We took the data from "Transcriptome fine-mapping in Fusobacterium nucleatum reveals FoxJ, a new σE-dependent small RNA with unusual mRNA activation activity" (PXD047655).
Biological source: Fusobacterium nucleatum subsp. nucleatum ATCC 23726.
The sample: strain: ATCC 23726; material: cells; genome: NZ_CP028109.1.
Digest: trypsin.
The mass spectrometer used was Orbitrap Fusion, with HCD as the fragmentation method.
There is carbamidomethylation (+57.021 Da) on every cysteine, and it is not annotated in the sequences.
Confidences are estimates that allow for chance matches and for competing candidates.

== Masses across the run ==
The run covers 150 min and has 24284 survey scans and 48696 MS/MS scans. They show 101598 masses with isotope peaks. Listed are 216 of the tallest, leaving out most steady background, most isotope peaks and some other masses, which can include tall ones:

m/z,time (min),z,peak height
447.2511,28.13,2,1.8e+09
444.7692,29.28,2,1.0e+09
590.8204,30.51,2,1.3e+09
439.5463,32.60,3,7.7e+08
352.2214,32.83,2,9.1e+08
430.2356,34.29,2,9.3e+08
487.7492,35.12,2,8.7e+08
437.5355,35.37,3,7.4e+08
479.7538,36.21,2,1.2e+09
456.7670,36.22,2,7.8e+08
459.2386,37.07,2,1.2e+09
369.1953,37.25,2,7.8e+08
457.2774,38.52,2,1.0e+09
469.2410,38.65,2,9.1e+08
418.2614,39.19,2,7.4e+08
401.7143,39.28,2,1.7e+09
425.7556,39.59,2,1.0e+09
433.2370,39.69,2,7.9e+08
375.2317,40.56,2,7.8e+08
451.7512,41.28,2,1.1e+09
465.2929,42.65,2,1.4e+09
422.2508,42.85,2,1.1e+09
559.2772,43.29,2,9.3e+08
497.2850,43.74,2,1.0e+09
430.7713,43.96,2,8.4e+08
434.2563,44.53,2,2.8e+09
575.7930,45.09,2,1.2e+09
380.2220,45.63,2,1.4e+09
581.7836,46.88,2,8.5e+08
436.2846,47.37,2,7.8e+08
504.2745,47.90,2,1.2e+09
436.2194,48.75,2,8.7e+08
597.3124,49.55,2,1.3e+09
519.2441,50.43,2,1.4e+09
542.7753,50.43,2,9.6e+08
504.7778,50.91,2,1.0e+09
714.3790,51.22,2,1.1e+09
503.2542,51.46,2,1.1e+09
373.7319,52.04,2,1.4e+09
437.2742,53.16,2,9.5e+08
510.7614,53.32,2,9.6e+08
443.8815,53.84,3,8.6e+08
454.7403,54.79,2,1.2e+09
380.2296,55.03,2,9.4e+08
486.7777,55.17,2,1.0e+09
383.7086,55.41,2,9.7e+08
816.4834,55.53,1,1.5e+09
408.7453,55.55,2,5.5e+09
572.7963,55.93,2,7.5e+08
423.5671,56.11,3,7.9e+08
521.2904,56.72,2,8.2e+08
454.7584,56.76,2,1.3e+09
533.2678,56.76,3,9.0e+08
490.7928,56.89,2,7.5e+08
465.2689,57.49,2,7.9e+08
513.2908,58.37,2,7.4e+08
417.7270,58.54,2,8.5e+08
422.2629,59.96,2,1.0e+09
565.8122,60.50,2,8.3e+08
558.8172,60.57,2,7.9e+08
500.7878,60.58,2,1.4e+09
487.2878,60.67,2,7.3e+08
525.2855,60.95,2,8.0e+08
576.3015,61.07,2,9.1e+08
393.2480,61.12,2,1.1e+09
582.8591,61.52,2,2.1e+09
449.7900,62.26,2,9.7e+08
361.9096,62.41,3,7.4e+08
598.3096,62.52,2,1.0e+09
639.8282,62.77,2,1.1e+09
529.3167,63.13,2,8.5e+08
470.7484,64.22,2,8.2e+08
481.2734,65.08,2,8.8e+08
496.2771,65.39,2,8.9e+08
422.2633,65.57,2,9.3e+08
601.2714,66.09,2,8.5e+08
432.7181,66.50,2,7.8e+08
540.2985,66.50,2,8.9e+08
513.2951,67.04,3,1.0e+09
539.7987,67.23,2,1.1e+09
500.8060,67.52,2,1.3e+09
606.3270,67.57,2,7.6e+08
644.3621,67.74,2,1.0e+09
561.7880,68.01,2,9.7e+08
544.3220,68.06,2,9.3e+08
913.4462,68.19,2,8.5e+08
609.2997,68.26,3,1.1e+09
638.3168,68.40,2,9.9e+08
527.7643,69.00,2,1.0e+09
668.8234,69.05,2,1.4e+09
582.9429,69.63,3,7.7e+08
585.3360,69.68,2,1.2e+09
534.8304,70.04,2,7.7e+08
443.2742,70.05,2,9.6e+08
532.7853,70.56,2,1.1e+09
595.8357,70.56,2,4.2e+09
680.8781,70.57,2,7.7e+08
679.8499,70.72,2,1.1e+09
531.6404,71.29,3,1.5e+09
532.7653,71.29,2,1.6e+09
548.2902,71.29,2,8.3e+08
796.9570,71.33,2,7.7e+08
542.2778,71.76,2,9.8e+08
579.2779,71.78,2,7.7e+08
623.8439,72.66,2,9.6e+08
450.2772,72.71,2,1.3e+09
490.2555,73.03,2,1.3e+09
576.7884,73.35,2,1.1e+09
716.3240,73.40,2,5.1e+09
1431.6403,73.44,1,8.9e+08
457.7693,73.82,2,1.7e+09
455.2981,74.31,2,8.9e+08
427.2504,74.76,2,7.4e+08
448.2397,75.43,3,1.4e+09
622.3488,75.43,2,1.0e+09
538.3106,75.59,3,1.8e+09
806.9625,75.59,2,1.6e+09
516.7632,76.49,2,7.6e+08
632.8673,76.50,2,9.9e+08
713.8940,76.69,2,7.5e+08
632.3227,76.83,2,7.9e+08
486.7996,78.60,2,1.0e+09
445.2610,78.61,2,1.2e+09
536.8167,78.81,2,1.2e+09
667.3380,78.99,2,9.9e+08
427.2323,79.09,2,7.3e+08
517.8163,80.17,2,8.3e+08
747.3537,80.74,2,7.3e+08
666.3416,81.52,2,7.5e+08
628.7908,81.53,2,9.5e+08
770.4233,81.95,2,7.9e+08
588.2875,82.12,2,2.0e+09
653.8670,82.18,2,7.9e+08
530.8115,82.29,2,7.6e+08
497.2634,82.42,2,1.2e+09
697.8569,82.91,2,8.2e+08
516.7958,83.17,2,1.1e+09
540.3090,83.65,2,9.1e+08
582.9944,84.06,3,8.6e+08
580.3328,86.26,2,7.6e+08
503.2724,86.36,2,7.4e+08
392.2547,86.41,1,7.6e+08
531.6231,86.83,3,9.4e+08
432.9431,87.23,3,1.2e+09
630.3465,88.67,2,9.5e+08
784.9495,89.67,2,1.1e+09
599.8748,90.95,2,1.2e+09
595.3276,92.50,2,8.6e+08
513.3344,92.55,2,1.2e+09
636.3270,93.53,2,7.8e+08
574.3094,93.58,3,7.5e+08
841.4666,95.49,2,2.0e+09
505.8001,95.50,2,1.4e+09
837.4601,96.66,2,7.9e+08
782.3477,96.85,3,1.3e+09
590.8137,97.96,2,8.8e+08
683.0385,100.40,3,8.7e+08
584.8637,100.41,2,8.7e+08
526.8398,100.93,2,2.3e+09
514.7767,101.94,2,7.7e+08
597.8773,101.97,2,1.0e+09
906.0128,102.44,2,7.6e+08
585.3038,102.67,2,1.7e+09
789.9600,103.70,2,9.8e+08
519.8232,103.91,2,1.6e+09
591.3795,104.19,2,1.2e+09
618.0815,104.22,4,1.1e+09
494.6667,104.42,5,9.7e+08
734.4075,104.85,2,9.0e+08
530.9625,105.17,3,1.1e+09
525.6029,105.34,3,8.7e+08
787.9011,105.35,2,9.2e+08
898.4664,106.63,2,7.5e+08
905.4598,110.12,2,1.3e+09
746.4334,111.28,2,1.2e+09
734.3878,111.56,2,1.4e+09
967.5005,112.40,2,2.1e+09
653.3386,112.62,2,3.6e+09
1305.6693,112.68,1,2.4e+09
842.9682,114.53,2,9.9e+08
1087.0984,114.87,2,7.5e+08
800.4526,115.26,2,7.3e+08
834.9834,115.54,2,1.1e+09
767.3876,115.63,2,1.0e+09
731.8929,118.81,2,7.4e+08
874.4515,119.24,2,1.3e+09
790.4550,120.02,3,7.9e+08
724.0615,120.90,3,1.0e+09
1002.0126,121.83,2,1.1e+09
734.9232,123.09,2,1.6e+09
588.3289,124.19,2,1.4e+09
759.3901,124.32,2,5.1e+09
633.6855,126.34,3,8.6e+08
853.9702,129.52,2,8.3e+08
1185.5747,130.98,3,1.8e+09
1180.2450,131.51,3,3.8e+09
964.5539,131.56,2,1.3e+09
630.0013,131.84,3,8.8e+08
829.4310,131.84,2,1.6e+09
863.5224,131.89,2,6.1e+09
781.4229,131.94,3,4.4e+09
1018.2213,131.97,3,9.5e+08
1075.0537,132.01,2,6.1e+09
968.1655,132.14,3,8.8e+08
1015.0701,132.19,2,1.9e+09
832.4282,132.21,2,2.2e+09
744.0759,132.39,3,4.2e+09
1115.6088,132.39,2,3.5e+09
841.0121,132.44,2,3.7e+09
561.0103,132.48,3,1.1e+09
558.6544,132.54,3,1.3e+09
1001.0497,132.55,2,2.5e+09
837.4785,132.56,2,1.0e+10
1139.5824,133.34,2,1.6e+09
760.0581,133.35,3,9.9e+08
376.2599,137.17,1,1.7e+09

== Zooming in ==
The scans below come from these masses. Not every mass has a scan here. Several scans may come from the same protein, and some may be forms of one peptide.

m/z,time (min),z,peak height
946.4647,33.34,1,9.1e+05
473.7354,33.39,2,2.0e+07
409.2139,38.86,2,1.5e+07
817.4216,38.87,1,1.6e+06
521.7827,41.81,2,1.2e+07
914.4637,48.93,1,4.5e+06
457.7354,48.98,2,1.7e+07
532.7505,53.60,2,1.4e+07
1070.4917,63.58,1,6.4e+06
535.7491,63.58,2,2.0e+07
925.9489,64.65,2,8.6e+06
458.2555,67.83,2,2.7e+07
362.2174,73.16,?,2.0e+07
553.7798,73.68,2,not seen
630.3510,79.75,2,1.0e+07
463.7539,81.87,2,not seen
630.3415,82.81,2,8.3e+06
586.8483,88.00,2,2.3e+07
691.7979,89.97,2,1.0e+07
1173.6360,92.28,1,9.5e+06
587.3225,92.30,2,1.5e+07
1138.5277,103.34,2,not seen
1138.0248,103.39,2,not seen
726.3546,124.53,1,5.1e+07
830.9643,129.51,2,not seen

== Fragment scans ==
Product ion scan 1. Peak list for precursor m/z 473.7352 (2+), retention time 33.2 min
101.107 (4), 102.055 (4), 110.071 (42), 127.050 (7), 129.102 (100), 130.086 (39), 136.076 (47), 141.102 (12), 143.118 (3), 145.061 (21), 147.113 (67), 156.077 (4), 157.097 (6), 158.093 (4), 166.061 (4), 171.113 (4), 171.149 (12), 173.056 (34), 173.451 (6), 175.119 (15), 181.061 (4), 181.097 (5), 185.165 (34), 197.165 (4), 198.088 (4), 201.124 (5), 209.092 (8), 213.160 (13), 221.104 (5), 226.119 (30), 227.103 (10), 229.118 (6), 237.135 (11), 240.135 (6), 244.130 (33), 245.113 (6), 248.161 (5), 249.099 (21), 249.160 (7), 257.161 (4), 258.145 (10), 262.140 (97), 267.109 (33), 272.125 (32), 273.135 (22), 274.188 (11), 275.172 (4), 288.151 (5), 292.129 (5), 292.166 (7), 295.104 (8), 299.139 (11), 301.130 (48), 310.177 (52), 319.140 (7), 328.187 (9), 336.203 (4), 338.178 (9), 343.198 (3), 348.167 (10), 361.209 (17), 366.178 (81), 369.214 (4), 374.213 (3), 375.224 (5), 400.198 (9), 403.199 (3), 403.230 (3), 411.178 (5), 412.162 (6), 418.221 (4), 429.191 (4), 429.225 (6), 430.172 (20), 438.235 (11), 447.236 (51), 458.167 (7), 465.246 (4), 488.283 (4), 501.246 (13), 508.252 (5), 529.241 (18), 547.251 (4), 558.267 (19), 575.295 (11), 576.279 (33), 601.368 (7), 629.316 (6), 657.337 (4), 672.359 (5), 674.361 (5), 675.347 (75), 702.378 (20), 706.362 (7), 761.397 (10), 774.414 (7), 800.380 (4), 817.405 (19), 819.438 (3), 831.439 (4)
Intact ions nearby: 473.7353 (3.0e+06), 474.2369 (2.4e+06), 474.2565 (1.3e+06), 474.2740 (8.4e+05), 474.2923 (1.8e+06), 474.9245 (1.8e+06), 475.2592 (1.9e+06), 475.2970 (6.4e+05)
Annotation: K immonium at 101.11 | E immonium at 102.06 | H immonium at 110.07 | y1-18 at 129.10 | y1-17 at 130.09 | Y immonium at 136.08 | a2 at 145.06 | y1 at 147.11 | b2 at 173.06 | a3 at 244.13 | b3 at 272.13 | y2-18 at 292.17 | y2 at 310.18 | internal VVE at 328.19 | y5^2 at 338.18 | internal VEH-18 at 348.17 | internal VEH at 366.18 | internal EHY-18 at 412.16 | y3-18 at 429.23 | internal EHY at 430.17 | y3 at 447.24 | internal VVEH at 465.25 | internal VEHY at 529.24 | y4-18 at 558.27 | y4 at 576.28 | y5-18 at 657.34 | y5 at 675.35 | y6 at 774.41 | y7 at 831.44
Interpretation: DGVVEHYK, confident
Protein: Phophatidylinositol-4-phosphate 5-kinase (HMPREF0397_0610, D5RBM5)

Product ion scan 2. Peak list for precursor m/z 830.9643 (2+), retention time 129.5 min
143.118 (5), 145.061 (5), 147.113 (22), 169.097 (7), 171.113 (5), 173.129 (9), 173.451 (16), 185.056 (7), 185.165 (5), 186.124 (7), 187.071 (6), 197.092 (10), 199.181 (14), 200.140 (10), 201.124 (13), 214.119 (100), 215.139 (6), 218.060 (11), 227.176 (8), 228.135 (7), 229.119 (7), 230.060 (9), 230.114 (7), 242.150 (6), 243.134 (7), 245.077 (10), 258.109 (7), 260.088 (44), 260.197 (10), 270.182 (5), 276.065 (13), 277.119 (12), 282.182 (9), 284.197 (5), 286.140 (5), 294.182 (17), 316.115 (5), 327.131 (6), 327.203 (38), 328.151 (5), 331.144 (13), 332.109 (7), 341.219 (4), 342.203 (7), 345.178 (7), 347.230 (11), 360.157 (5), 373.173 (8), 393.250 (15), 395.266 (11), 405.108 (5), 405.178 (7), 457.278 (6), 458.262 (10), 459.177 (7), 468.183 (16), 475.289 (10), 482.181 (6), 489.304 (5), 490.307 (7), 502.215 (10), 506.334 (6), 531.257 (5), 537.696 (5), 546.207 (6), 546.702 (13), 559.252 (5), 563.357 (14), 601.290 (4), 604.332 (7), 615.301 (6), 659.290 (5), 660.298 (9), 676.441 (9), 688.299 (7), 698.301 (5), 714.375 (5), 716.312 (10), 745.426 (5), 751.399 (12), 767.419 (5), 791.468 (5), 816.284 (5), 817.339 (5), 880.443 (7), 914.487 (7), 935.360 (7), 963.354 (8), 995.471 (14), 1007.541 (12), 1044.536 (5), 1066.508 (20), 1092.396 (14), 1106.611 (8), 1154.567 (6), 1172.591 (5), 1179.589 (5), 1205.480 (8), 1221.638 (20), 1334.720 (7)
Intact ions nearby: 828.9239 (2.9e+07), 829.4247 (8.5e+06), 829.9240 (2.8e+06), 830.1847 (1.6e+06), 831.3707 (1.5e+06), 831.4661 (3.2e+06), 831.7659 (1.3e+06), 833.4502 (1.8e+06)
Annotation: y1 at 147.11 | a2 at 186.12 | b2-17 at 197.09 | b2 at 214.12 | internal GIV at 270.18 | internal IGI at 284.20 | internal DIG at 286.14 | y2 at 294.18 | b3 at 327.20 | internal TDD at 332.11 | internal NLI at 341.22 | internal LID at 342.20 | y3 at 393.25 | y4-17 at 489.30 | y4 at 506.33 | y5 at 563.36 | y6 at 676.44 | y7 at 791.47 | y9 at 1007.54 | y10 at 1106.61 | y11 at 1221.64 | y12 at 1334.72
Interpretation: VNLIDVTDDIGIVFK, confident
Protein: Endonuclease GajA/Old nuclease/RecF-like AAA domain-containing protein (HMPREF0397_1965, D5RFI0)

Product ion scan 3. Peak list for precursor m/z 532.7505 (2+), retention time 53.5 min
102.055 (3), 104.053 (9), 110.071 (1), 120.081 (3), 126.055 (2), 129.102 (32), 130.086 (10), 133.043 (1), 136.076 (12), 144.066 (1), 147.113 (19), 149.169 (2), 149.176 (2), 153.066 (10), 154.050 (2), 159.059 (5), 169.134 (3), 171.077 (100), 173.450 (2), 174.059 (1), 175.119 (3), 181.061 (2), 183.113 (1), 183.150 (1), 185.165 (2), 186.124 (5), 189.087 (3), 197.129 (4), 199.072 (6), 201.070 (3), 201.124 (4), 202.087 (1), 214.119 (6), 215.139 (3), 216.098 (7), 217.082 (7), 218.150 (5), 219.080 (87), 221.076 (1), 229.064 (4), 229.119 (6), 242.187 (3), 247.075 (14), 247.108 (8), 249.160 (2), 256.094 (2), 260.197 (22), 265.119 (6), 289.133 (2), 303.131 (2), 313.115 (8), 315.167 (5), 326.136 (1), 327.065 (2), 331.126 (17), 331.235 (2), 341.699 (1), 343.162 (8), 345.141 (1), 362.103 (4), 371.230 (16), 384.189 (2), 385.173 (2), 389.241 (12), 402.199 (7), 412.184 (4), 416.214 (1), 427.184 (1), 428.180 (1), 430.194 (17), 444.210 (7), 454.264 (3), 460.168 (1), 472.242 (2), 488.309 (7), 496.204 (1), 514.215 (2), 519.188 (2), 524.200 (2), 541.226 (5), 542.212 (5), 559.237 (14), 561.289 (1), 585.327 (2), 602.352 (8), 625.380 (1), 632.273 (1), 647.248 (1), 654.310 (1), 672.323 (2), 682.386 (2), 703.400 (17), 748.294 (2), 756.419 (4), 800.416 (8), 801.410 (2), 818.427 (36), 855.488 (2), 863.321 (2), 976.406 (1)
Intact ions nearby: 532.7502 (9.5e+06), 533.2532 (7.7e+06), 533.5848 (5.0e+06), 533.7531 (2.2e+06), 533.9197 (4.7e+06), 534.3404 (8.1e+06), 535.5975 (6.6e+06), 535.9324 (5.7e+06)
Annotation: E immonium at 102.06 | M immonium at 104.05 | y1-18 at 129.10 | y1-17 at 130.09 | y1 at 147.11 | a2 at 219.08 | b2-18 at 229.06 | y2-18 at 242.19 | b2 at 247.08 | y2 at 260.20 | internal DTN-18 at 313.12 | internal TNV at 315.17 | internal DTN at 331.13 | internal NVE at 343.16 | b3 at 362.10 | y3-18 at 371.23 | y3 at 389.24 | internal DTNV at 430.19 | internal TNVE at 444.21 | y4 at 488.31 | y5-17 at 585.33 | y5 at 602.35 | y6 at 703.40 | y7-18 at 800.42 | y7 at 818.43
Interpretation: DMDTNVEIK, confident
Protein: Endonuclease GajA/Old nuclease/RecF-like AAA domain-containing protein (HMPREF0397_1965, D5RFI0)

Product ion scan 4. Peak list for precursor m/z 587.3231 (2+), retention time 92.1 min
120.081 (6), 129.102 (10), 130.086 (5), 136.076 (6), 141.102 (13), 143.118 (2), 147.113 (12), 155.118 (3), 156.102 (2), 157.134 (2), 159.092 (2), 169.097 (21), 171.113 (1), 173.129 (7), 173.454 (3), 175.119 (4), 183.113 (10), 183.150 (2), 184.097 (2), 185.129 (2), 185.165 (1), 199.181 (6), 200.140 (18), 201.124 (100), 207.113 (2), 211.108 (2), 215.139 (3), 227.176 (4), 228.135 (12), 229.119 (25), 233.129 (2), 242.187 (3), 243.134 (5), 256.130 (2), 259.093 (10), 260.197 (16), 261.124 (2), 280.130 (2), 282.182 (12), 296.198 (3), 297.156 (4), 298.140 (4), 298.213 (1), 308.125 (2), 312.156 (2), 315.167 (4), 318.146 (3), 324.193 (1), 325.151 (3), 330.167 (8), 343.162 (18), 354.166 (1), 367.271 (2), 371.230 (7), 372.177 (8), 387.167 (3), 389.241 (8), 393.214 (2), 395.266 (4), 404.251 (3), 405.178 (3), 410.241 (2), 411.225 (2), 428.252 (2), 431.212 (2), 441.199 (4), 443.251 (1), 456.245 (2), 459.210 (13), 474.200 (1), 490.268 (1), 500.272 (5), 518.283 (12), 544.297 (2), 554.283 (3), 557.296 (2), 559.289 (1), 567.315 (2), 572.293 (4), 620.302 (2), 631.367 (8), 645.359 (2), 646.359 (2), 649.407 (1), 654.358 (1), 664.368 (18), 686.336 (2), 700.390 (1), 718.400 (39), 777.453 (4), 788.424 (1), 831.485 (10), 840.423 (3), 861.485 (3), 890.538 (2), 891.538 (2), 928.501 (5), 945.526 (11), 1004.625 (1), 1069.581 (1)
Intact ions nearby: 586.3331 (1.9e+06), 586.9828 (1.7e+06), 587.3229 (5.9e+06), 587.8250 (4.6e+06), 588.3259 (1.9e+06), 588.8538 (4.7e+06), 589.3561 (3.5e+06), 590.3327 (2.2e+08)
Annotation: y1-18 at 129.10 | y1-17 at 130.09 | y1 at 147.11 | internal LN-28 at 200.14 | a2 at 201.12 | b2-18 at 211.11 | internal IE-28 at 215.14 | internal LN at 228.14 | b2 at 229.12 | y2-18 at 242.19 | internal IE at 243.13 | internal EE at 259.09 | y2 at 260.20 | internal SIE-18 at 312.16 | a3 at 315.17 | b3-18 at 325.15 | internal SIE at 330.17 | b3 at 343.16 | internal IEE-18 at 354.17 | y3-18 at 371.23 | internal IEE at 372.18 | y3 at 389.24 | a4 at 428.25 | internal ISIE at 443.25 | b4 at 456.25 | internal SIEE at 459.21 | y4-18 at 500.27 | y4 at 518.28 | y5 at 631.37 | y6-18 at 700.39 | y6 at 718.40 | y7 at 831.49 | y8-17 at 928.50 | y8 at 945.53
Interpretation: DLNISIEELK, confident
Protein: Endonuclease GajA/Old nuclease/RecF-like AAA domain-containing protein (HMPREF0397_1965, D5RFI0)

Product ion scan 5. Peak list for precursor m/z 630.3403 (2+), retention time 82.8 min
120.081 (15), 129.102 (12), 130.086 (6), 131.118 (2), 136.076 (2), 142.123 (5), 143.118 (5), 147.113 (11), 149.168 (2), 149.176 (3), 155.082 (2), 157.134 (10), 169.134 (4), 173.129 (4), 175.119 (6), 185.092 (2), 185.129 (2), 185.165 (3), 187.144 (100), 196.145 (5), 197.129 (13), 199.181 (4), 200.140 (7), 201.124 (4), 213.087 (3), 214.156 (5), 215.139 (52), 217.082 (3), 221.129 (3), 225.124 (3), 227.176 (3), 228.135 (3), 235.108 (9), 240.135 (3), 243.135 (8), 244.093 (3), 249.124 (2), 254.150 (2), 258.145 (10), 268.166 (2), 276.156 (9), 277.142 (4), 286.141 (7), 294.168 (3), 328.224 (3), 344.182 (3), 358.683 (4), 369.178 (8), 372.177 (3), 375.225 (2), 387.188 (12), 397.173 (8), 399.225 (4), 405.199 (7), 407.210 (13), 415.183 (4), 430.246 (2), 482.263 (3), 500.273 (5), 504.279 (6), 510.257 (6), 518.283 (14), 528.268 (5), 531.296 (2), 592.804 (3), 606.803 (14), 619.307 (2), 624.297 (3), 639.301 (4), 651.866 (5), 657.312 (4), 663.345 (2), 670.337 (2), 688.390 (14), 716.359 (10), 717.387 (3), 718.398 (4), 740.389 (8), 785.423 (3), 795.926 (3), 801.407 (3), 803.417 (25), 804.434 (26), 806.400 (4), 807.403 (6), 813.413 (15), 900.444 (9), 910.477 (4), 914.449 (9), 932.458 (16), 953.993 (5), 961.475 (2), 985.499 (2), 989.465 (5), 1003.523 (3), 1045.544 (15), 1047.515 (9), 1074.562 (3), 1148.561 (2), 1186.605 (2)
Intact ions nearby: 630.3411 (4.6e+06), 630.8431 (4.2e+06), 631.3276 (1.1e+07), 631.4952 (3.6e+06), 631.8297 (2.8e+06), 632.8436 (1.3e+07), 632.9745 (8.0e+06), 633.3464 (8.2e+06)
Annotation: y1-18 at 129.10 | y1-17 at 130.09 | y1 at 147.11 | a2 at 187.14 | b2-18 at 197.13 | internal LL-28 at 199.18 | b2 at 215.14 | internal LE-18 at 225.12 | internal LL at 227.18 | internal LE at 243.14 | y2-18 at 258.15 | y2 at 276.16 | internal N[Deamidated]GI at 286.14 | b3 at 328.22 | internal LEE at 372.18 | y3-18 at 387.19 | internal N[Deamidated]GIL at 399.23 | y3 at 405.20 | internal LEN[Deamidated]G at 415.18 | y4-18 at 500.27 | y4 at 518.28 | y6 at 688.39 | y7 at 803.42 | y8-18 at 914.45 | y8 at 932.46 | y9 at 1045.54
Interpretation: TLLEN[Deamidated]GILEEK, confident
Protein: Endonuclease GajA/Old nuclease/RecF-like AAA domain-containing protein (HMPREF0397_1965, D5RFI0)

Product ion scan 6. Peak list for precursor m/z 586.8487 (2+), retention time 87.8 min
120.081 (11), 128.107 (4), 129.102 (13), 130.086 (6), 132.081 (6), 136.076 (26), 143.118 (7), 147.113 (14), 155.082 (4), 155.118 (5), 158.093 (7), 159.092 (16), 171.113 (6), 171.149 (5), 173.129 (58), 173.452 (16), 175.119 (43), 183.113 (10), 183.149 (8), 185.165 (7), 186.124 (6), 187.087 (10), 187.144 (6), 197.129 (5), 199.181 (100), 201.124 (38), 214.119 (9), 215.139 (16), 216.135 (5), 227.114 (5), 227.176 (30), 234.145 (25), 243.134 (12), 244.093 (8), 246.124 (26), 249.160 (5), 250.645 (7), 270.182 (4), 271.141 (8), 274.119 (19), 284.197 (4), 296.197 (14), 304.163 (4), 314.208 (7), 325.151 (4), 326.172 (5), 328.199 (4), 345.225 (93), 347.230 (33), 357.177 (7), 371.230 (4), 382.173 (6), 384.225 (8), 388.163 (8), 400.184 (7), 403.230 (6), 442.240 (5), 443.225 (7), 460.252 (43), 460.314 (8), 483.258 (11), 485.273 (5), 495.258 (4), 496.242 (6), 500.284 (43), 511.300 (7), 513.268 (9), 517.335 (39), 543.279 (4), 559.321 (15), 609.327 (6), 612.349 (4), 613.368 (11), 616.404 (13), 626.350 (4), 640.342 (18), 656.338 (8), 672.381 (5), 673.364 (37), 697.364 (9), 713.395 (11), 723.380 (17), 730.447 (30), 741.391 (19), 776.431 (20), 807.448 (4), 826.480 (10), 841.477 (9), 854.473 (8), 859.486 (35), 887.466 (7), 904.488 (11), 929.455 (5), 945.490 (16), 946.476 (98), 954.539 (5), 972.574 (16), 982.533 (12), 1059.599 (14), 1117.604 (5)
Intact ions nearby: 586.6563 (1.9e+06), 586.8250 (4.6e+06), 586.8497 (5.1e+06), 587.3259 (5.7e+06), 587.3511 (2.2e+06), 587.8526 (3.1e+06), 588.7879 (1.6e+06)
Annotation: y1-18 at 129.10 | y1-17 at 130.09 | y1 at 147.11 | a2 at 173.13 | b2-18 at 183.11 | b2 at 201.12 | y2-18 at 216.14 | y2 at 234.15 | internal VGI at 270.18 | internal NVG at 271.14 | internal GIL at 284.20 | b3-18 at 296.20 | b3 at 314.21 | y3 at 347.23 | internal IEN at 357.18 | internal GILS at 371.23 | internal NVGI at 384.23 | internal ENVG at 400.18 | y4 at 460.31 | y5 at 517.34 | y6 at 616.40 | y7 at 730.45 | y8-18 at 841.48 | y8 at 859.49 | y9 at 972.57 | y10 at 1059.60
Interpretation: LSIENVGILSK, confident
Protein: Endonuclease GajA/Old nuclease/RecF-like AAA domain-containing protein (HMPREF0397_1965, D5RFI0)
Apparently also in the isolation window: LISWNVNGIR (2+), giving y1 at 175.12 | b2 at 227.18 | y3 at 345.23 | b4 at 500.28 | y6 at 672.38 | b6 at 713.40 | y8 at 945.49

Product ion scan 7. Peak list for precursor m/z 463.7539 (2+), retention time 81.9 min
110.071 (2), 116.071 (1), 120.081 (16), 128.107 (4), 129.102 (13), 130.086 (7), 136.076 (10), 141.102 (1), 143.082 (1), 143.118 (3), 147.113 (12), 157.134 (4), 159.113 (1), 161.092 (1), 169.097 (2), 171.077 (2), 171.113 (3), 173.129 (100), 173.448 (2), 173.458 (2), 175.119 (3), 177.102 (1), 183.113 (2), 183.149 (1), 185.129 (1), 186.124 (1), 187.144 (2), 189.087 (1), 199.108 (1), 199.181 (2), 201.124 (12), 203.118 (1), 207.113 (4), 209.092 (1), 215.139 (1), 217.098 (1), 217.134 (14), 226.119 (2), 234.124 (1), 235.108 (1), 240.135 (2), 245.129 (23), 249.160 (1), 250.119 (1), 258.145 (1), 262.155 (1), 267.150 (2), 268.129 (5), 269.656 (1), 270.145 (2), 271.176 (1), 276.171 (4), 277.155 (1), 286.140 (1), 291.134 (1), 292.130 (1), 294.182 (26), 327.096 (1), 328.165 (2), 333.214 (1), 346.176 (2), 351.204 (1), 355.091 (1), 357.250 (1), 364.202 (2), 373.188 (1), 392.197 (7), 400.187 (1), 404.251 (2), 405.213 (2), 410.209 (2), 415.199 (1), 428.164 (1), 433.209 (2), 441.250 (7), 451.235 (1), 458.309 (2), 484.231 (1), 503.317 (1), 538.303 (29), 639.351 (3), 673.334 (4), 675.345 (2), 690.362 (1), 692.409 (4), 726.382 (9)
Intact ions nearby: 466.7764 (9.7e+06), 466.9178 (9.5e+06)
Annotation: F immonium at 120.08 | y1-18 at 129.10 | y1-17 at 130.09 | y1 at 147.11 | internal ST-28 at 161.09 | internal ST-18 at 171.08 | internal TP-28 at 171.11 | a2 at 173.13 | b2-18 at 183.11 | internal ST at 189.09 | internal TP at 199.11 | b2 at 201.12 | internal PF-28 at 217.13 | internal PF at 245.13 | internal STP-18 at 268.13 | y4^2 at 269.66 | b3-18 at 270.15 | y2-18 at 276.17 | y2-17 at 277.16 | internal STP at 286.14 | y2 at 294.18 | internal TPF-18 at 328.17 | internal TPF at 346.18 | internal PFF at 392.20 | internal STPF at 433.21 | y3 at 441.25 | y4 at 538.30 | y5 at 639.35 | y6 at 726.38
Interpretation: SLSTPFFK, confident
Protein: Endonuclease GajA/Old nuclease/RecF-like AAA domain-containing protein (HMPREF0397_1965, D5RFI0)

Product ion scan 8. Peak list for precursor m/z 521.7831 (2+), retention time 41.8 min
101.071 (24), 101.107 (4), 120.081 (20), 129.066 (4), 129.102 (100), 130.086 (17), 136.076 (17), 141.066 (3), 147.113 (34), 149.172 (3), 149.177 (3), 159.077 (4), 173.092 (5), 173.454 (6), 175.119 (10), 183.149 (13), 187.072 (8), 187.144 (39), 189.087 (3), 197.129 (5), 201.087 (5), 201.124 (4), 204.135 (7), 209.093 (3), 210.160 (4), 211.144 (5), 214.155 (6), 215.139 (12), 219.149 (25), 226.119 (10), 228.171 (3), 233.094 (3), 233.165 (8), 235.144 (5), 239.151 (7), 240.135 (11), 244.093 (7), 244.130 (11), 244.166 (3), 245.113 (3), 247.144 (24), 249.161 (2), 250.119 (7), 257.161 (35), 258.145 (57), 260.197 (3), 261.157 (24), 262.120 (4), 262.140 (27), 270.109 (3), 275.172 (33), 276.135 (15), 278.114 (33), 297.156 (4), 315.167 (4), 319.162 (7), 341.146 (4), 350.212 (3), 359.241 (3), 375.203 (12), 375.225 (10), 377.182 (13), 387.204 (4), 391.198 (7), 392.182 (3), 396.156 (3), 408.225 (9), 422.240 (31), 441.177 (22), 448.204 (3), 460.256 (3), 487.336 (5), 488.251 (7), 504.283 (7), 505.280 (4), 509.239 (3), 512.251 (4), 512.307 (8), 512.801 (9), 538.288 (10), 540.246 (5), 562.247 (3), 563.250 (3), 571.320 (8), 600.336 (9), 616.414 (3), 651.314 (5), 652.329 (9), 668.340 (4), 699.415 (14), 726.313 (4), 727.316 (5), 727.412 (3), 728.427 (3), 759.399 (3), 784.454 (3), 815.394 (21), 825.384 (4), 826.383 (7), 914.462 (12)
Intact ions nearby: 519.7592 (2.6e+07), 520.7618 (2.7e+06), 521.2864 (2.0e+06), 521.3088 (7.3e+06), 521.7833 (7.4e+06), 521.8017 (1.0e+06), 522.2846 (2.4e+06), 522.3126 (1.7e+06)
Annotation: a1 at 101.11 | y1-18 at 129.10 | y1-17 at 130.09 | Y immonium at 136.08 | y1 at 147.11 | b2-18 at 210.16 | b2-17 at 211.14 | b2 at 228.17 | y2-18 at 244.13 | y2-17 at 245.11 | y2 at 262.14 | y3 at 375.23 | b4-17 at 488.25 | b4 at 505.28 | y4 at 538.29 | b5-17 at 651.31 | y5 at 652.33 | b5 at 668.34 | y6 at 815.39 | y7 at 914.46
Interpretation: KVYNYIDK, confident
Protein: Phophatidylinositol-4-phosphate 5-kinase (HMPREF0397_0610, D5RBM5)

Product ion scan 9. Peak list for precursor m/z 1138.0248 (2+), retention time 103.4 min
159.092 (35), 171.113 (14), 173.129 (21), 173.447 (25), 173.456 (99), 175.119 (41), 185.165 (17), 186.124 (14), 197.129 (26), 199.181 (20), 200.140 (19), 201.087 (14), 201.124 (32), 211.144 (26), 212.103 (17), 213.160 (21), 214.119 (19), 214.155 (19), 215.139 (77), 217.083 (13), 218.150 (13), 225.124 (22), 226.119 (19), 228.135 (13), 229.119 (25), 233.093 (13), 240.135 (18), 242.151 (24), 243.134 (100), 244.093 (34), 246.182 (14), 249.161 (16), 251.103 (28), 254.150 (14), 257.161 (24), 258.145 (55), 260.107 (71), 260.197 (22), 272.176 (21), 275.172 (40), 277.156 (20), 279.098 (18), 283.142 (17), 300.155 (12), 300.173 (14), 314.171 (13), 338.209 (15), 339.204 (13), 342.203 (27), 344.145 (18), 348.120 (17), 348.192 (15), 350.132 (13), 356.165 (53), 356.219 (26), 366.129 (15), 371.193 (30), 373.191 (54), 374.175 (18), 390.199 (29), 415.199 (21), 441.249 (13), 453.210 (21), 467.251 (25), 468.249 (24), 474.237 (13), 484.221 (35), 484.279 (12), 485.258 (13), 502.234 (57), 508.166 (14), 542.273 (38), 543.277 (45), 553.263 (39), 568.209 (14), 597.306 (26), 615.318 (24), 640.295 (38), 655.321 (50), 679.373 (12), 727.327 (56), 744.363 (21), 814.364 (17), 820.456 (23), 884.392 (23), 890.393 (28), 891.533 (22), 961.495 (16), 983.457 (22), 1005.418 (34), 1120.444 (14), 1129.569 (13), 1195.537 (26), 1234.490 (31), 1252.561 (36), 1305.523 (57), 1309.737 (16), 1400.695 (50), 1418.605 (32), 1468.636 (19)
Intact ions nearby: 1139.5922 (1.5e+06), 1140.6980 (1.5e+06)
Annotation: a2 at 215.14 | b2-18 at 225.12 | b2 at 243.13 | y2-18 at 257.16 | y2-17 at 258.15 | y2 at 275.17 | internal IEL-18 at 338.21 | internal DYS-18 at 348.12 | b3-18 at 356.17 | internal IEL at 356.22 | internal DYS at 366.13 | internal QIE at 371.19 | internal LMQ at 373.19 | b3 at 374.18 | y3 at 390.20 | a4 at 474.24 | b4-18 at 484.22 | internal QIEL at 484.28 | b4 at 502.23 | internal NDDY at 508.17 | y4 at 553.26 | b5-18 at 597.31 | b5 at 615.32 | y5 at 640.30 | y6 at 727.33 | b6 at 744.36 | y7 at 890.39 | y8 at 1005.42 | y9 at 1120.44 | y10 at 1234.49 | y11 at 1305.52 | y12 at 1418.61
Interpretation: ELMQIELIANDDYSSYDQK, confident
Protein: Phophatidylinositol-4-phosphate 5-kinase (HMPREF0397_0610, D5RBM5)

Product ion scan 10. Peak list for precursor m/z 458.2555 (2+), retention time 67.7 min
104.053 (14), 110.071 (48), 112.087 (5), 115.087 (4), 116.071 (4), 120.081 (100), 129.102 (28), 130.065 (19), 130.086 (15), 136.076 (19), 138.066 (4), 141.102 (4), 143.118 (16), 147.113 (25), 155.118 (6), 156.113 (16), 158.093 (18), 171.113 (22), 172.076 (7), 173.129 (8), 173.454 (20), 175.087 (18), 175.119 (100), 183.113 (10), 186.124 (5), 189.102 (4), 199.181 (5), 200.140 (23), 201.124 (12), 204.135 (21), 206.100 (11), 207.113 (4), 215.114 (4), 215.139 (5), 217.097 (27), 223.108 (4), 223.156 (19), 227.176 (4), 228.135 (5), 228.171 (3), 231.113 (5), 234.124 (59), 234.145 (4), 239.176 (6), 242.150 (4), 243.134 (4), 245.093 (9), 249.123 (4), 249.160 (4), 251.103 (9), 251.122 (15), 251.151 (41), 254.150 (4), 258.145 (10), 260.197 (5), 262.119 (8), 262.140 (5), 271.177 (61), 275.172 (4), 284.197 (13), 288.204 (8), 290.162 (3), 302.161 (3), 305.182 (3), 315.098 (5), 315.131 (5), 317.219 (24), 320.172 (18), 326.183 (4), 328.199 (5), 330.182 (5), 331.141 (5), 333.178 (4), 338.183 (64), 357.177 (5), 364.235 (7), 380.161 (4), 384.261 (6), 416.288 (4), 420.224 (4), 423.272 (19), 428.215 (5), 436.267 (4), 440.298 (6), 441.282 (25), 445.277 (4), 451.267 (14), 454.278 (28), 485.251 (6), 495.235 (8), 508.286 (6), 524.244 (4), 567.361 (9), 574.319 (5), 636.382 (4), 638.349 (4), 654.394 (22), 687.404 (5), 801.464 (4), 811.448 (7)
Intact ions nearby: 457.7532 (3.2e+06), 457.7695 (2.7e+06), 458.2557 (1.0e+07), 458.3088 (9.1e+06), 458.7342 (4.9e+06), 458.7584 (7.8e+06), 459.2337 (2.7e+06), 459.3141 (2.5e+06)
Annotation: H immonium at 110.07 | F immonium at 120.08 | y1-18 at 129.10 | y1-17 at 130.09 | y1 at 147.11 | y2-18 at 186.12 | y2 at 204.14 | a2 at 234.12 | b2-17 at 245.09 | b2 at 262.12 | y3 at 317.22 | internal SLH-18 at 320.17 | b3-18 at 331.14 | internal SLH at 338.18 | internal LHL at 364.24 | y4-18 at 436.27 | internal SLHL at 451.27 | y4 at 454.28 | internal FSLH at 485.25 | y5 at 567.36 | y6-18 at 636.38 | y6 at 654.39 | y7 at 801.46
Interpretation: NFSLHLGK, confident
Protein: Endonuclease GajA/Old nuclease/RecF-like AAA domain-containing protein (HMPREF0397_1965, D5RFI0)

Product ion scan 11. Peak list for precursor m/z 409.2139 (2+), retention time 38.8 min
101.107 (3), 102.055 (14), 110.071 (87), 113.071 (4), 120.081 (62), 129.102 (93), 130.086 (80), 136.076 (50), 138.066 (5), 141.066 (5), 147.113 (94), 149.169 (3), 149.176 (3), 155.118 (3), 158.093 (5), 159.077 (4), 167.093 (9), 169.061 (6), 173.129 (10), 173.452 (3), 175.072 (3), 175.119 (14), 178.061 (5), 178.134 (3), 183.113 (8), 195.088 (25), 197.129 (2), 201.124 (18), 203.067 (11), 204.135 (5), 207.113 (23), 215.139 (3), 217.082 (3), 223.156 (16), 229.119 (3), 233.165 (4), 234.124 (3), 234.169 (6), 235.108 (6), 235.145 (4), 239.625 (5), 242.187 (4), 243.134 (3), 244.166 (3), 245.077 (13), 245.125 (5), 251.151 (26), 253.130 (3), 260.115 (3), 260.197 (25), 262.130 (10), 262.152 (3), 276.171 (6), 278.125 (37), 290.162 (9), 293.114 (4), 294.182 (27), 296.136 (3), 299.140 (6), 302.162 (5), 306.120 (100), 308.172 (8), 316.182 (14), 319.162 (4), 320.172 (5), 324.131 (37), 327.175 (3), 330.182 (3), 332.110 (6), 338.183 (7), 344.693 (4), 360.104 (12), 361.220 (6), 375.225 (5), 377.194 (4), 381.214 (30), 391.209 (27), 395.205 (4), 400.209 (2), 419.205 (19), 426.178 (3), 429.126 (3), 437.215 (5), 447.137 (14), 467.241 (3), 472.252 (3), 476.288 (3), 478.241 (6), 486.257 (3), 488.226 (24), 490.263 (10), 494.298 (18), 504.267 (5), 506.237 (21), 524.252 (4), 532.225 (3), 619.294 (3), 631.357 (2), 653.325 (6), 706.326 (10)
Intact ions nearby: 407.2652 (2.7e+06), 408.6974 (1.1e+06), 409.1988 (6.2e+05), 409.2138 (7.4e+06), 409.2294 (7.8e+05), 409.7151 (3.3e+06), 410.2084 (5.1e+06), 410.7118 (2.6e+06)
Annotation: K immonium at 101.11 | a1 at 102.06 | H immonium at 110.07 | F immonium at 120.08 | y1-18 at 129.10 | y1-17 at 130.09 | y1 at 147.11 | a2 at 159.08 | internal GH-28 at 167.09 | b2-18 at 169.06 | internal GH at 195.09 | internal SF-28 at 207.11 | internal HL-28 at 223.16 | internal SF at 235.11 | internal HL at 251.15 | y2-18 at 276.17 | y2 at 294.18 | a3 at 296.14 | b3-18 at 306.12 | internal GHL at 308.17 | y5^2 at 316.18 | internal HLS-18 at 320.17 | b3 at 324.13 | internal HLS at 338.18 | y6^2 at 344.69 | y3 at 381.21 | internal GHLS at 395.21 | precursor-18^2 at 400.21 | b4-18 at 419.21 | b4 at 437.22 | y4-18 at 476.29 | y4 at 494.30 | b5-18 at 506.24 | b5 at 524.25 | y5 at 631.36
Interpretation: EGHLSFK, confident
Protein: Endonuclease GajA/Old nuclease/RecF-like AAA domain-containing protein (HMPREF0397_1965, D5RFI0)
Apparently also in the isolation window: LSDEDLK (2+), giving b2 at 201.12 | y2 at 260.20 | y3 at 375.23 | y4 at 504.27 | y5 at 619.29 | y6 at 706.33

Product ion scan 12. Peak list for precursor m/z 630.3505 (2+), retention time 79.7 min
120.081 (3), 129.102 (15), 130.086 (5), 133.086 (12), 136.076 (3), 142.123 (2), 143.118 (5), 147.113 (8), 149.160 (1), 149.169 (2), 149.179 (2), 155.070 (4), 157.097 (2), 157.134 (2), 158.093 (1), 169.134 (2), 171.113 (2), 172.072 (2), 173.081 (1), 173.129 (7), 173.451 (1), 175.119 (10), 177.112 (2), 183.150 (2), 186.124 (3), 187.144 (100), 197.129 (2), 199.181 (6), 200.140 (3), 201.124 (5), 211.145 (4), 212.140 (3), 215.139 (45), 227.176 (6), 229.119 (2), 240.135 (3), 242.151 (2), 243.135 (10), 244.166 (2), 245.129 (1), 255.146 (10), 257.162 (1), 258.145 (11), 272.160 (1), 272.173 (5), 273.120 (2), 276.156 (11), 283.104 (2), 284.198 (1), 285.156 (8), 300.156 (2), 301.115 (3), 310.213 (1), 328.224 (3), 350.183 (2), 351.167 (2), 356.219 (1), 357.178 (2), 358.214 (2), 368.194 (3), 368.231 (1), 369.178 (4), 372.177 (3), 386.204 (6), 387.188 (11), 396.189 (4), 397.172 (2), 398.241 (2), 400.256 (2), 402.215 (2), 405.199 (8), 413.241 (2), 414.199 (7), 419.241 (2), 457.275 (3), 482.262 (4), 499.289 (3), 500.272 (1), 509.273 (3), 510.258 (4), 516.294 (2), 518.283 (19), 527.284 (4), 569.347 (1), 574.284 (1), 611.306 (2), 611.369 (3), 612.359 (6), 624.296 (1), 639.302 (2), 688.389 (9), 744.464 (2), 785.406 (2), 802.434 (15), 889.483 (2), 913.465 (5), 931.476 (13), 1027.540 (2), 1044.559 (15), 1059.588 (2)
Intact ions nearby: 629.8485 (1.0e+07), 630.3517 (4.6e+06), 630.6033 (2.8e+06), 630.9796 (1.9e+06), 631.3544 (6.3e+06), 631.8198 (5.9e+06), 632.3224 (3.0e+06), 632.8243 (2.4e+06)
Annotation: y1-18 at 129.10 | y1-17 at 130.09 | internal GI-28 at 143.12 | y1 at 147.11 | internal GI at 171.11 | internal NG at 172.07 | a2 at 187.14 | b2-18 at 197.13 | internal LL-28 at 199.18 | b2 at 215.14 | internal LL at 227.18 | internal LE at 243.14 | y2-18 at 258.15 | y2 at 276.16 | internal ENG-18 at 283.10 | internal GIL at 284.20 | internal NGI at 285.16 | internal ENG at 301.12 | b3-18 at 310.21 | b3 at 328.22 | internal LLE at 356.22 | internal LEN at 357.18 | internal LEE at 372.18 | y3-18 at 387.19 | internal NGIL at 398.24 | y3 at 405.20 | internal GILE at 413.24 | internal LENG at 414.20 | y4-18 at 500.27 | y4 at 518.28 | b6-17 at 611.31 | y6 at 688.39 | y7-17 at 785.41 | y7 at 802.43 | y8-18 at 913.47 | y8 at 931.48 | y9-17 at 1027.54 | y9 at 1044.56
Interpretation: TLLENGILEEK selected as M+1, confident
Protein: Endonuclease GajA/Old nuclease/RecF-like AAA domain-containing protein (HMPREF0397_1965, D5RFI0)

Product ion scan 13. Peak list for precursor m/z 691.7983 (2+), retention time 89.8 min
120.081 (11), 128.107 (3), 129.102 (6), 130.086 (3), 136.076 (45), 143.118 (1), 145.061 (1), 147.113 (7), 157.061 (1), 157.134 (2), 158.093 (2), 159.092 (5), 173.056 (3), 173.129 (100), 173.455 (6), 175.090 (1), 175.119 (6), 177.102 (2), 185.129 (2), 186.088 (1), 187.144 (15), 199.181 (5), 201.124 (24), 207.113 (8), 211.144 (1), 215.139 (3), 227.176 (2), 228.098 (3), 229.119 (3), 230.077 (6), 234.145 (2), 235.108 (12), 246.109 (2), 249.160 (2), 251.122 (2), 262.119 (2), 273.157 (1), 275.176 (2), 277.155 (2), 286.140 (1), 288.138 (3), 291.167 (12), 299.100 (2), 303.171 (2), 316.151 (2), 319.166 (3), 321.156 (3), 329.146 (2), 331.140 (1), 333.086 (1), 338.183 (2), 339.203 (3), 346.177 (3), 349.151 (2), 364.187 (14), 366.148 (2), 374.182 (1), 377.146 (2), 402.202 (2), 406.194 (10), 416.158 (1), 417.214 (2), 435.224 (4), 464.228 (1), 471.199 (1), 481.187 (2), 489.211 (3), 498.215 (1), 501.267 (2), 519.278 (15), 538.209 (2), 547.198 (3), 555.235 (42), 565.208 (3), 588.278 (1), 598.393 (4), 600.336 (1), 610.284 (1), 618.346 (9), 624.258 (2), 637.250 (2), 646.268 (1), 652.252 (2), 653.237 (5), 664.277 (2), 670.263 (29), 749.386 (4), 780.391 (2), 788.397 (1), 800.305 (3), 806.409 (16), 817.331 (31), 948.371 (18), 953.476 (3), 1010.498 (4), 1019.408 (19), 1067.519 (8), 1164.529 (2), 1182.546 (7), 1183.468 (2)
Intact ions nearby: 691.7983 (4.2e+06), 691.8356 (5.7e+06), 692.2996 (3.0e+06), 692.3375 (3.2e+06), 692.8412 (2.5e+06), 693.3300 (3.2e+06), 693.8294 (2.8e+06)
Annotation: F immonium at 120.08 | Y immonium at 136.08 | internal N[Deamidated]G-28 at 145.06 | y1-17 at 158.09 | internal N[Deamidated]G at 173.06 | a2 at 173.13 | y1 at 175.12 | b2 at 201.12 | internal YA-28 at 207.11 | internal YA at 235.11 | internal LY-28 at 249.16 | internal LY at 277.16 | y2-17 at 321.16 | internal N[Deamidated]GC at 333.09 | y2 at 338.18 | b3-18 at 346.18 | b3 at 364.19 | internal YAM at 366.15 | b4-18 at 417.21 | b4 at 435.22 | y3-17 at 481.19 | y3 at 498.22 | y4-17 at 538.21 | y4 at 555.24 | y5-17 at 653.24 | y5 at 670.26 | y6-17 at 800.31 | y6 at 817.33 | y7 at 948.37 | y8 at 1019.41
Interpretation: SLYAMFN[Deamidated]GCYR, confident
Protein: Endonuclease GajA/Old nuclease/RecF-like AAA domain-containing protein (HMPREF0397_1965, D5RFI0)

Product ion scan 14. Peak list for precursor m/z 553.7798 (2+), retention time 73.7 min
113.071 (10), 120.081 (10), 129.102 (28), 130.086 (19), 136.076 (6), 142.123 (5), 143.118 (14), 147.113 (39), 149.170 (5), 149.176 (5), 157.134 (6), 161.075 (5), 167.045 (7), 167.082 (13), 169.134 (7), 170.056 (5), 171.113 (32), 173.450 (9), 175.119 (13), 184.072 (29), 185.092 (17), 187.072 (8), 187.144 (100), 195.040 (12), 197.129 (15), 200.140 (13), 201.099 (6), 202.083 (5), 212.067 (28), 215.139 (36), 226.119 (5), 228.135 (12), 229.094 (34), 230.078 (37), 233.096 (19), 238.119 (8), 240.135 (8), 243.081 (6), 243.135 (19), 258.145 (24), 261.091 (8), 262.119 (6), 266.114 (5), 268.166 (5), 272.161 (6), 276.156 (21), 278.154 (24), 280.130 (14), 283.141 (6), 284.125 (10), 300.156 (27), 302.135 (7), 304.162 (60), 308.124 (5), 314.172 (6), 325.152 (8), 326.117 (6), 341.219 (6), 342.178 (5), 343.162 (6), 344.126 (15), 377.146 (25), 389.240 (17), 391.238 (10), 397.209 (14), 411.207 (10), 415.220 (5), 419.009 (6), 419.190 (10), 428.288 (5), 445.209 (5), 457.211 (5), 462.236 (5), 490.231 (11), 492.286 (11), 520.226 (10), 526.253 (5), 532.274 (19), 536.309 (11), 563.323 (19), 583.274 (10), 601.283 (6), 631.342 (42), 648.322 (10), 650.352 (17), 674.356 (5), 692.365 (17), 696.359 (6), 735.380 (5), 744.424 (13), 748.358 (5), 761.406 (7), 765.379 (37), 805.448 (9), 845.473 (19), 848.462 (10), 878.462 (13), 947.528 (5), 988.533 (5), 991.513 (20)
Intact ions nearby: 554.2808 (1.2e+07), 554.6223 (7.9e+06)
Annotation: F immonium at 120.08 | y1-18 at 129.10 | y1-17 at 130.09 | y1 at 147.11 | a2 at 201.10 | b2-17 at 212.07 | b2 at 229.09 | y2-18 at 258.15 | y2 at 276.16 | b3-17 at 325.15 | b3 at 342.18 | internal NID at 343.16 | internal DNF at 377.15 | y3 at 389.24 | internal IDNF at 490.23 | y4 at 536.31 | y5 at 650.35 | y6-17 at 748.36 | y6 at 765.38 | y7 at 878.46
Interpretation: NNIDNFLEK, confident
Protein: Endonuclease GajA/Old nuclease/RecF-like AAA domain-containing protein (HMPREF0397_1965, D5RFI0)
Apparently also in the isolation window: IGEIEATIMK (2+), giving b2 at 171.11 | y2 at 278.15 | b3 at 300.16 | y3 at 391.24 | y4 at 492.29 | y5 at 563.32 | y6 at 692.37 | y7 at 805.45 | y9 at 991.51

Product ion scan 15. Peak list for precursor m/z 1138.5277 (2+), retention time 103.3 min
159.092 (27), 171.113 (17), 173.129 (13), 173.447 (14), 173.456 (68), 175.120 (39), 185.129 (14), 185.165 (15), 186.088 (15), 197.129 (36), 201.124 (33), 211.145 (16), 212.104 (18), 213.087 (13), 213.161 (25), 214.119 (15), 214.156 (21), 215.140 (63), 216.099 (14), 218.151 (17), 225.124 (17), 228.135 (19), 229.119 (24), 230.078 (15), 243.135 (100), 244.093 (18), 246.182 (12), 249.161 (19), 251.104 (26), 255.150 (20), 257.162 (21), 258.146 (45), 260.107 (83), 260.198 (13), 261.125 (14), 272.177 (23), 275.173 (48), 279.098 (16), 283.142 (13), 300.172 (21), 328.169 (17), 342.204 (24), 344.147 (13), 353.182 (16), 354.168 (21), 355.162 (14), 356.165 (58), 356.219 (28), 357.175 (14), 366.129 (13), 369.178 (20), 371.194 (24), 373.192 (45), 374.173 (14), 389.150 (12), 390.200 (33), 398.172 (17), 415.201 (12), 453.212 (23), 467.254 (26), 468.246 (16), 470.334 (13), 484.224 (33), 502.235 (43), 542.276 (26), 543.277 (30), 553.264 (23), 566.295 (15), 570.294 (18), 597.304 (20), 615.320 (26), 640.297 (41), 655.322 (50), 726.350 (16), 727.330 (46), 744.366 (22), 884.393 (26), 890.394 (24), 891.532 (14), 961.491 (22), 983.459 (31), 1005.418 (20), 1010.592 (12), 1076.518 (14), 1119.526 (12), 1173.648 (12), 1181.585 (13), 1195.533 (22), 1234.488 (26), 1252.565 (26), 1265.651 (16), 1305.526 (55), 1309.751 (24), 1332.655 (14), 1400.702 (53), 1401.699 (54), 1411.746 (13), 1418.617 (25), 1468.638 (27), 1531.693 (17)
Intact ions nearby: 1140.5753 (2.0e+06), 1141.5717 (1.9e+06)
Annotation: a2 at 215.14 | b2-18 at 225.12 | b2 at 243.14 | y2-18 at 257.16 | y2-17 at 258.15 | y2 at 275.17 | internal QIE-18 at 353.18 | b3-18 at 356.17 | internal IEL at 356.22 | internal DYS at 366.13 | internal QIE at 371.19 | internal LMQ at 373.19 | b3 at 374.17 | y3 at 390.20 | b4-18 at 484.22 | b4 at 502.24 | y4 at 553.26 | b5-18 at 597.30 | b5 at 615.32 | y5 at 640.30 | b6-18 at 726.35 | y6 at 727.33 | b6 at 744.37 | y7 at 890.39 | y8 at 1005.42 | y10 at 1234.49 | y11 at 1305.53 | y12 at 1418.62 | y13 at 1531.69
Interpretation: ELMQIELIANDDYSSYDQK selected as M+1, confident
Protein: Phophatidylinositol-4-phosphate 5-kinase (HMPREF0397_0610, D5RBM5)

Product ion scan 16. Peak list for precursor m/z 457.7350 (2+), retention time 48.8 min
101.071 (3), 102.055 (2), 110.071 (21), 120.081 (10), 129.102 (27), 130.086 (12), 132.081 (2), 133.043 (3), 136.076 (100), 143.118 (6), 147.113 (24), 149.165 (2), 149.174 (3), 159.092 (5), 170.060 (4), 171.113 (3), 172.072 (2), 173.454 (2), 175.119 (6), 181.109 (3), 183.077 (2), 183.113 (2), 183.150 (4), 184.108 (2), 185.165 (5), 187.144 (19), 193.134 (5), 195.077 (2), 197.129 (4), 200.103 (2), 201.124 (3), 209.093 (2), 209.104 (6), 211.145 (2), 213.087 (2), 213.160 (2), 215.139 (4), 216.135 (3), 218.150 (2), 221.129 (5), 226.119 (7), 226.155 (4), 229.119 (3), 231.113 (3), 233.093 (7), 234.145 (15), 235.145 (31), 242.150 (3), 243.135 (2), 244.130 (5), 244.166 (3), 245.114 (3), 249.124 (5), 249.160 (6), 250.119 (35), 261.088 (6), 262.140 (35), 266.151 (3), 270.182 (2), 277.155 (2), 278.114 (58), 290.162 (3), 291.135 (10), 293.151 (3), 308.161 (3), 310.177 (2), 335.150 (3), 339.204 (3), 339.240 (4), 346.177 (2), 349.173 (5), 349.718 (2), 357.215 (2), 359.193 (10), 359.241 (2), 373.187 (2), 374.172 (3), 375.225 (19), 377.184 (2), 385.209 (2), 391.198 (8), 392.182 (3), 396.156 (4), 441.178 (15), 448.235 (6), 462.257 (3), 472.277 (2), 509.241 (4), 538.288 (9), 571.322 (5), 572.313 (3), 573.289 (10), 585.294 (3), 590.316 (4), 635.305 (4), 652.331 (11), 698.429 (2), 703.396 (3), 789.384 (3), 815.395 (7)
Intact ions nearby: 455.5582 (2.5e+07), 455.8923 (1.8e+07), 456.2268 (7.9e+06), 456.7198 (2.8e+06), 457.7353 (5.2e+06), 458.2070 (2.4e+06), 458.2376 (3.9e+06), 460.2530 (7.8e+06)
Relative to scan 8, this peptide measures about 128.10 Da lighter. Recurring here: that scan's y1, y2, y3, y4, y5 and y6. Shifted by that mass: that scan's b4 to 377.18 (b3 here).
Annotation: y1-18 at 129.10 | y1-17 at 130.09 | Y immonium at 136.08 | y1 at 147.11 | a2 at 235.15 | y2-18 at 244.13 | y2-17 at 245.11 | y2 at 262.14 | y3-18 at 357.22 | y3 at 375.23 | b3 at 377.18 | internal NYI at 391.20 | internal YID at 392.18 | internal YNY at 441.18 | y4 at 538.29 | y5-17 at 635.31 | y5 at 652.33 | y6 at 815.40
Interpretation: VYNYIDK, fairly confident
Protein: Phophatidylinositol-4-phosphate 5-kinase (HMPREF0397_0610, D5RBM5)

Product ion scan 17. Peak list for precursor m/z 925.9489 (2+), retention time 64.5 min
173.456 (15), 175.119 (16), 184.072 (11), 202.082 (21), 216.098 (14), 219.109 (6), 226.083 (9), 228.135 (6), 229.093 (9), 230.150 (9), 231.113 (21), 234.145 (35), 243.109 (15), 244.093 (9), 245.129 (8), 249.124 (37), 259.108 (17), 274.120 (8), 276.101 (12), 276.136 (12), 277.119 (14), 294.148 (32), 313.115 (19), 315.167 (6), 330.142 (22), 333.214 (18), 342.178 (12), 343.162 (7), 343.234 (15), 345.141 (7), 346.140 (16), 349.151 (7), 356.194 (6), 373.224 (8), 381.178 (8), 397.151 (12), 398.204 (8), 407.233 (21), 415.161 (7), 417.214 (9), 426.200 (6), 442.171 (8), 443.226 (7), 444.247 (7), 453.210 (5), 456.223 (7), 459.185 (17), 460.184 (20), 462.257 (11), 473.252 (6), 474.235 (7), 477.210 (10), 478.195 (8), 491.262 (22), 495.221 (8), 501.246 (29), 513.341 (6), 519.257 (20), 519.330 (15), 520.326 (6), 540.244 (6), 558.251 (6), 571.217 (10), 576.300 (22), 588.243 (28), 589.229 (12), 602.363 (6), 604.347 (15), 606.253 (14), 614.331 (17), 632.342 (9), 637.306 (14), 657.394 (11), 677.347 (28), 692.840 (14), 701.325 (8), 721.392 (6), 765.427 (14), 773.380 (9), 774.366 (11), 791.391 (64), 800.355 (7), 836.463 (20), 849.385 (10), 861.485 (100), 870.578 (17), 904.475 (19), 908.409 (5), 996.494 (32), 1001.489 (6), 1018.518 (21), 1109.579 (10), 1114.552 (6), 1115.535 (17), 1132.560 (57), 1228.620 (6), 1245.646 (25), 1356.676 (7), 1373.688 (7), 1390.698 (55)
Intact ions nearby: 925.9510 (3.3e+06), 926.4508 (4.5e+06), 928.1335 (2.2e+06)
Annotation: y2 at 234.15 | a2 at 249.12 | b2-18 at 259.11 | b2 at 277.12 | internal SNQ at 330.14 | y3 at 333.21 | internal INN at 342.18 | internal NEV at 343.16 | internal TNE at 345.14 | b3-18 at 346.14 | internal FSN at 349.15 | internal NQI at 356.19 | internal SNQI at 443.23 | y4-18 at 444.25 | internal NNIN at 456.22 | internal NTNE at 459.19 | b4-18 at 460.18 | y4 at 462.26 | internal FSNQ at 477.21 | b4 at 478.20 | y9-17^2 at 501.25 | y5 at 576.30 | b5-18 at 588.24 | b5-17 at 589.23 | b5 at 606.25 | y6 at 677.35 | b6-18 at 701.33 | y7-18 at 773.38 | y7-17 at 774.37 | y7 at 791.39 | y8 at 904.48 | y9-17 at 1001.49 | y9 at 1018.52 | y10-18 at 1114.55 | y10-17 at 1115.54 | y10 at 1132.56 | y11-17 at 1228.62 | y11 at 1245.65 | y12-17 at 1356.68
Interpretation: EFSNQINNINTNEVSK, confident
Protein: Endonuclease GajA/Old nuclease/RecF-like AAA domain-containing protein (HMPREF0397_1965, D5RFI0)

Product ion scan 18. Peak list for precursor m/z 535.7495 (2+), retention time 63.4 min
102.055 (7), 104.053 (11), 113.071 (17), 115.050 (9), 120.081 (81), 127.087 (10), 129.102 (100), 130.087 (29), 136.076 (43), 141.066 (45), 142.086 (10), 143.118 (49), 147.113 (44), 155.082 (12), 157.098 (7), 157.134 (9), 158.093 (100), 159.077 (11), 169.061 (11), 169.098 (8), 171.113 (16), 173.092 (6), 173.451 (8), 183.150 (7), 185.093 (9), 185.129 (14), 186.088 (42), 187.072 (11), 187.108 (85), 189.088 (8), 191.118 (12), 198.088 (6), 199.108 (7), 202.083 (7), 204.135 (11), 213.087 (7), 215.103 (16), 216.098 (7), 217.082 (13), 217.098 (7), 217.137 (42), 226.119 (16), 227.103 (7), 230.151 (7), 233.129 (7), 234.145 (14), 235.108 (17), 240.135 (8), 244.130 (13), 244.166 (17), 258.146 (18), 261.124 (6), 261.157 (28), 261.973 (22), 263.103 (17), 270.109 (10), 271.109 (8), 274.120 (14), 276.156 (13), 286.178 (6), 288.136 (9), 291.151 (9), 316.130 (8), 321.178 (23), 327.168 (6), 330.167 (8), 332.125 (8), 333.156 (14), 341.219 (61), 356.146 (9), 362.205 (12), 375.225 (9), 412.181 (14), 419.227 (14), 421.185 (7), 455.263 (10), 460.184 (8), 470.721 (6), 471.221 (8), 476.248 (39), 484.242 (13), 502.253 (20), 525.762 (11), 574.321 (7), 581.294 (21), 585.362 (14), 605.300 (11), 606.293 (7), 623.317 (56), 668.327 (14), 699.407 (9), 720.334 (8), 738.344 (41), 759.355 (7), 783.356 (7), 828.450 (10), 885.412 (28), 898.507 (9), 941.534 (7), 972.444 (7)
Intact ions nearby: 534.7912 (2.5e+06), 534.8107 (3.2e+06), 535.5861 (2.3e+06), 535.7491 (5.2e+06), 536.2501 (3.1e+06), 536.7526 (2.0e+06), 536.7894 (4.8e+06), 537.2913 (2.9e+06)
Annotation: F immonium at 120.08 | y1-18 at 129.10 | y1-17 at 130.09 | y1 at 147.11 | a2 at 158.09 | b2-17 at 169.06 | b2 at 186.09 | internal GGT-18 at 198.09 | internal GGT at 216.10 | y2-17 at 244.13 | y2 at 261.16 | b3-17 at 316.13 | b3 at 333.16 | y3 at 362.21 | y4 at 419.23 | y5 at 476.25 | y6-18 at 605.30 | y6-17 at 606.29 | y6 at 623.32 | y7-18 at 720.33 | y7 at 738.34 | y8 at 885.41
Interpretation: NAFDFGGTNK, confident
Protein: Phophatidylinositol-4-phosphate 5-kinase (HMPREF0397_0610, D5RBM5)

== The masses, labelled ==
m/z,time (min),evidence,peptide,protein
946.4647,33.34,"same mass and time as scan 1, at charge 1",DGVVEHYK,Phophatidylinositol-4-phosphate 5-kinase (D5RBM5)
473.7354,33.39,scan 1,DGVVEHYK,Phophatidylinositol-4-phosphate 5-kinase (D5RBM5)
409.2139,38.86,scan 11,EGHLSFK,Endonuclease GajA/Old nuclease/RecF-like AAA domain-containing protein (D5RFI0)
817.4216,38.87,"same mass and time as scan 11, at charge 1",EGHLSFK,Endonuclease GajA/Old nuclease/RecF-like AAA domain-containing protein (D5RFI0)
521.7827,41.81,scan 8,KVYNYIDK,Phophatidylinositol-4-phosphate 5-kinase (D5RBM5)
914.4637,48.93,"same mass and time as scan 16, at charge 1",VYNYIDK,Phophatidylinositol-4-phosphate 5-kinase (D5RBM5)
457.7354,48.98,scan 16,VYNYIDK,Phophatidylinositol-4-phosphate 5-kinase (D5RBM5)
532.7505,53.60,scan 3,DMDTNVEIK,Endonuclease GajA/Old nuclease/RecF-like AAA domain-containing protein (D5RFI0)
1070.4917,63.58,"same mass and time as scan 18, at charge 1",NAFDFGGTNK,Phophatidylinositol-4-phosphate 5-kinase (D5RBM5)
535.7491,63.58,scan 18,NAFDFGGTNK,Phophatidylinositol-4-phosphate 5-kinase (D5RBM5)
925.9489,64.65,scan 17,EFSNQINNINTNEVSK,Endonuclease GajA/Old nuclease/RecF-like AAA domain-containing protein (D5RFI0)
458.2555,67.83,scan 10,NFSLHLGK,Endonuclease GajA/Old nuclease/RecF-like AAA domain-containing protein (D5RFI0)
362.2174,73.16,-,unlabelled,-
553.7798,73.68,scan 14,NNIDNFLEK,Endonuclease GajA/Old nuclease/RecF-like AAA domain-containing protein (D5RFI0)
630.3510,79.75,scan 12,TLLENGILEEK selected as M+1,Endonuclease GajA/Old nuclease/RecF-like AAA domain-containing protein (D5RFI0)
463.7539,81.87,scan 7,SLSTPFFK,Endonuclease GajA/Old nuclease/RecF-like AAA domain-containing protein (D5RFI0)
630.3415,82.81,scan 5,TLLEN[Deamidated]GILEEK,Endonuclease GajA/Old nuclease/RecF-like AAA domain-containing protein (D5RFI0)
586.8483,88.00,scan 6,LSIENVGILSK,Endonuclease GajA/Old nuclease/RecF-like AAA domain-containing protein (D5RFI0)
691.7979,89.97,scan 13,SLYAMFN[Deamidated]GCYR,Endonuclease GajA/Old nuclease/RecF-like AAA domain-containing protein (D5RFI0)
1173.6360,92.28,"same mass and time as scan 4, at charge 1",DLNISIEELK,Endonuclease GajA/Old nuclease/RecF-like AAA domain-containing protein (D5RFI0)
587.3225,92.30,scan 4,DLNISIEELK,Endonuclease GajA/Old nuclease/RecF-like AAA domain-containing protein (D5RFI0)
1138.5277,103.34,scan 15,ELMQIELIANDDYSSYDQK selected as M+1,Phophatidylinositol-4-phosphate 5-kinase (D5RBM5)
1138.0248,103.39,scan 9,ELMQIELIANDDYSSYDQK,Phophatidylinositol-4-phosphate 5-kinase (D5RBM5)
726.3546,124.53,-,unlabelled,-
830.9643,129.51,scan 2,VNLIDVTDDIGIVFK,Endonuclease GajA/Old nuclease/RecF-like AAA domain-containing protein (D5RFI0)

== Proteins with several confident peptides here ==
- Scans 1, 8, 9, 15, 16 and 18: 5 peptides of Phophatidylinositol-4-phosphate 5-kinase (HMPREF0397_0610, D5RBM5). These scans cover residues 43-52, 100-107, 154-172 and 298-305 of its 314 residues.
- Scans 2, 3, 4, 5, 6, 7, 10, 11, 12, 13, 14 and 17: 11 peptides of Endonuclease GajA/Old nuclease/RecF-like AAA domain-containing protein (HMPREF0397_1965, D5RFI0). These scans cover residues 3-13, 38-48, 63-79, 135-144, 170-185, 192-207, 329-339 and 412-434 of its 449 residues.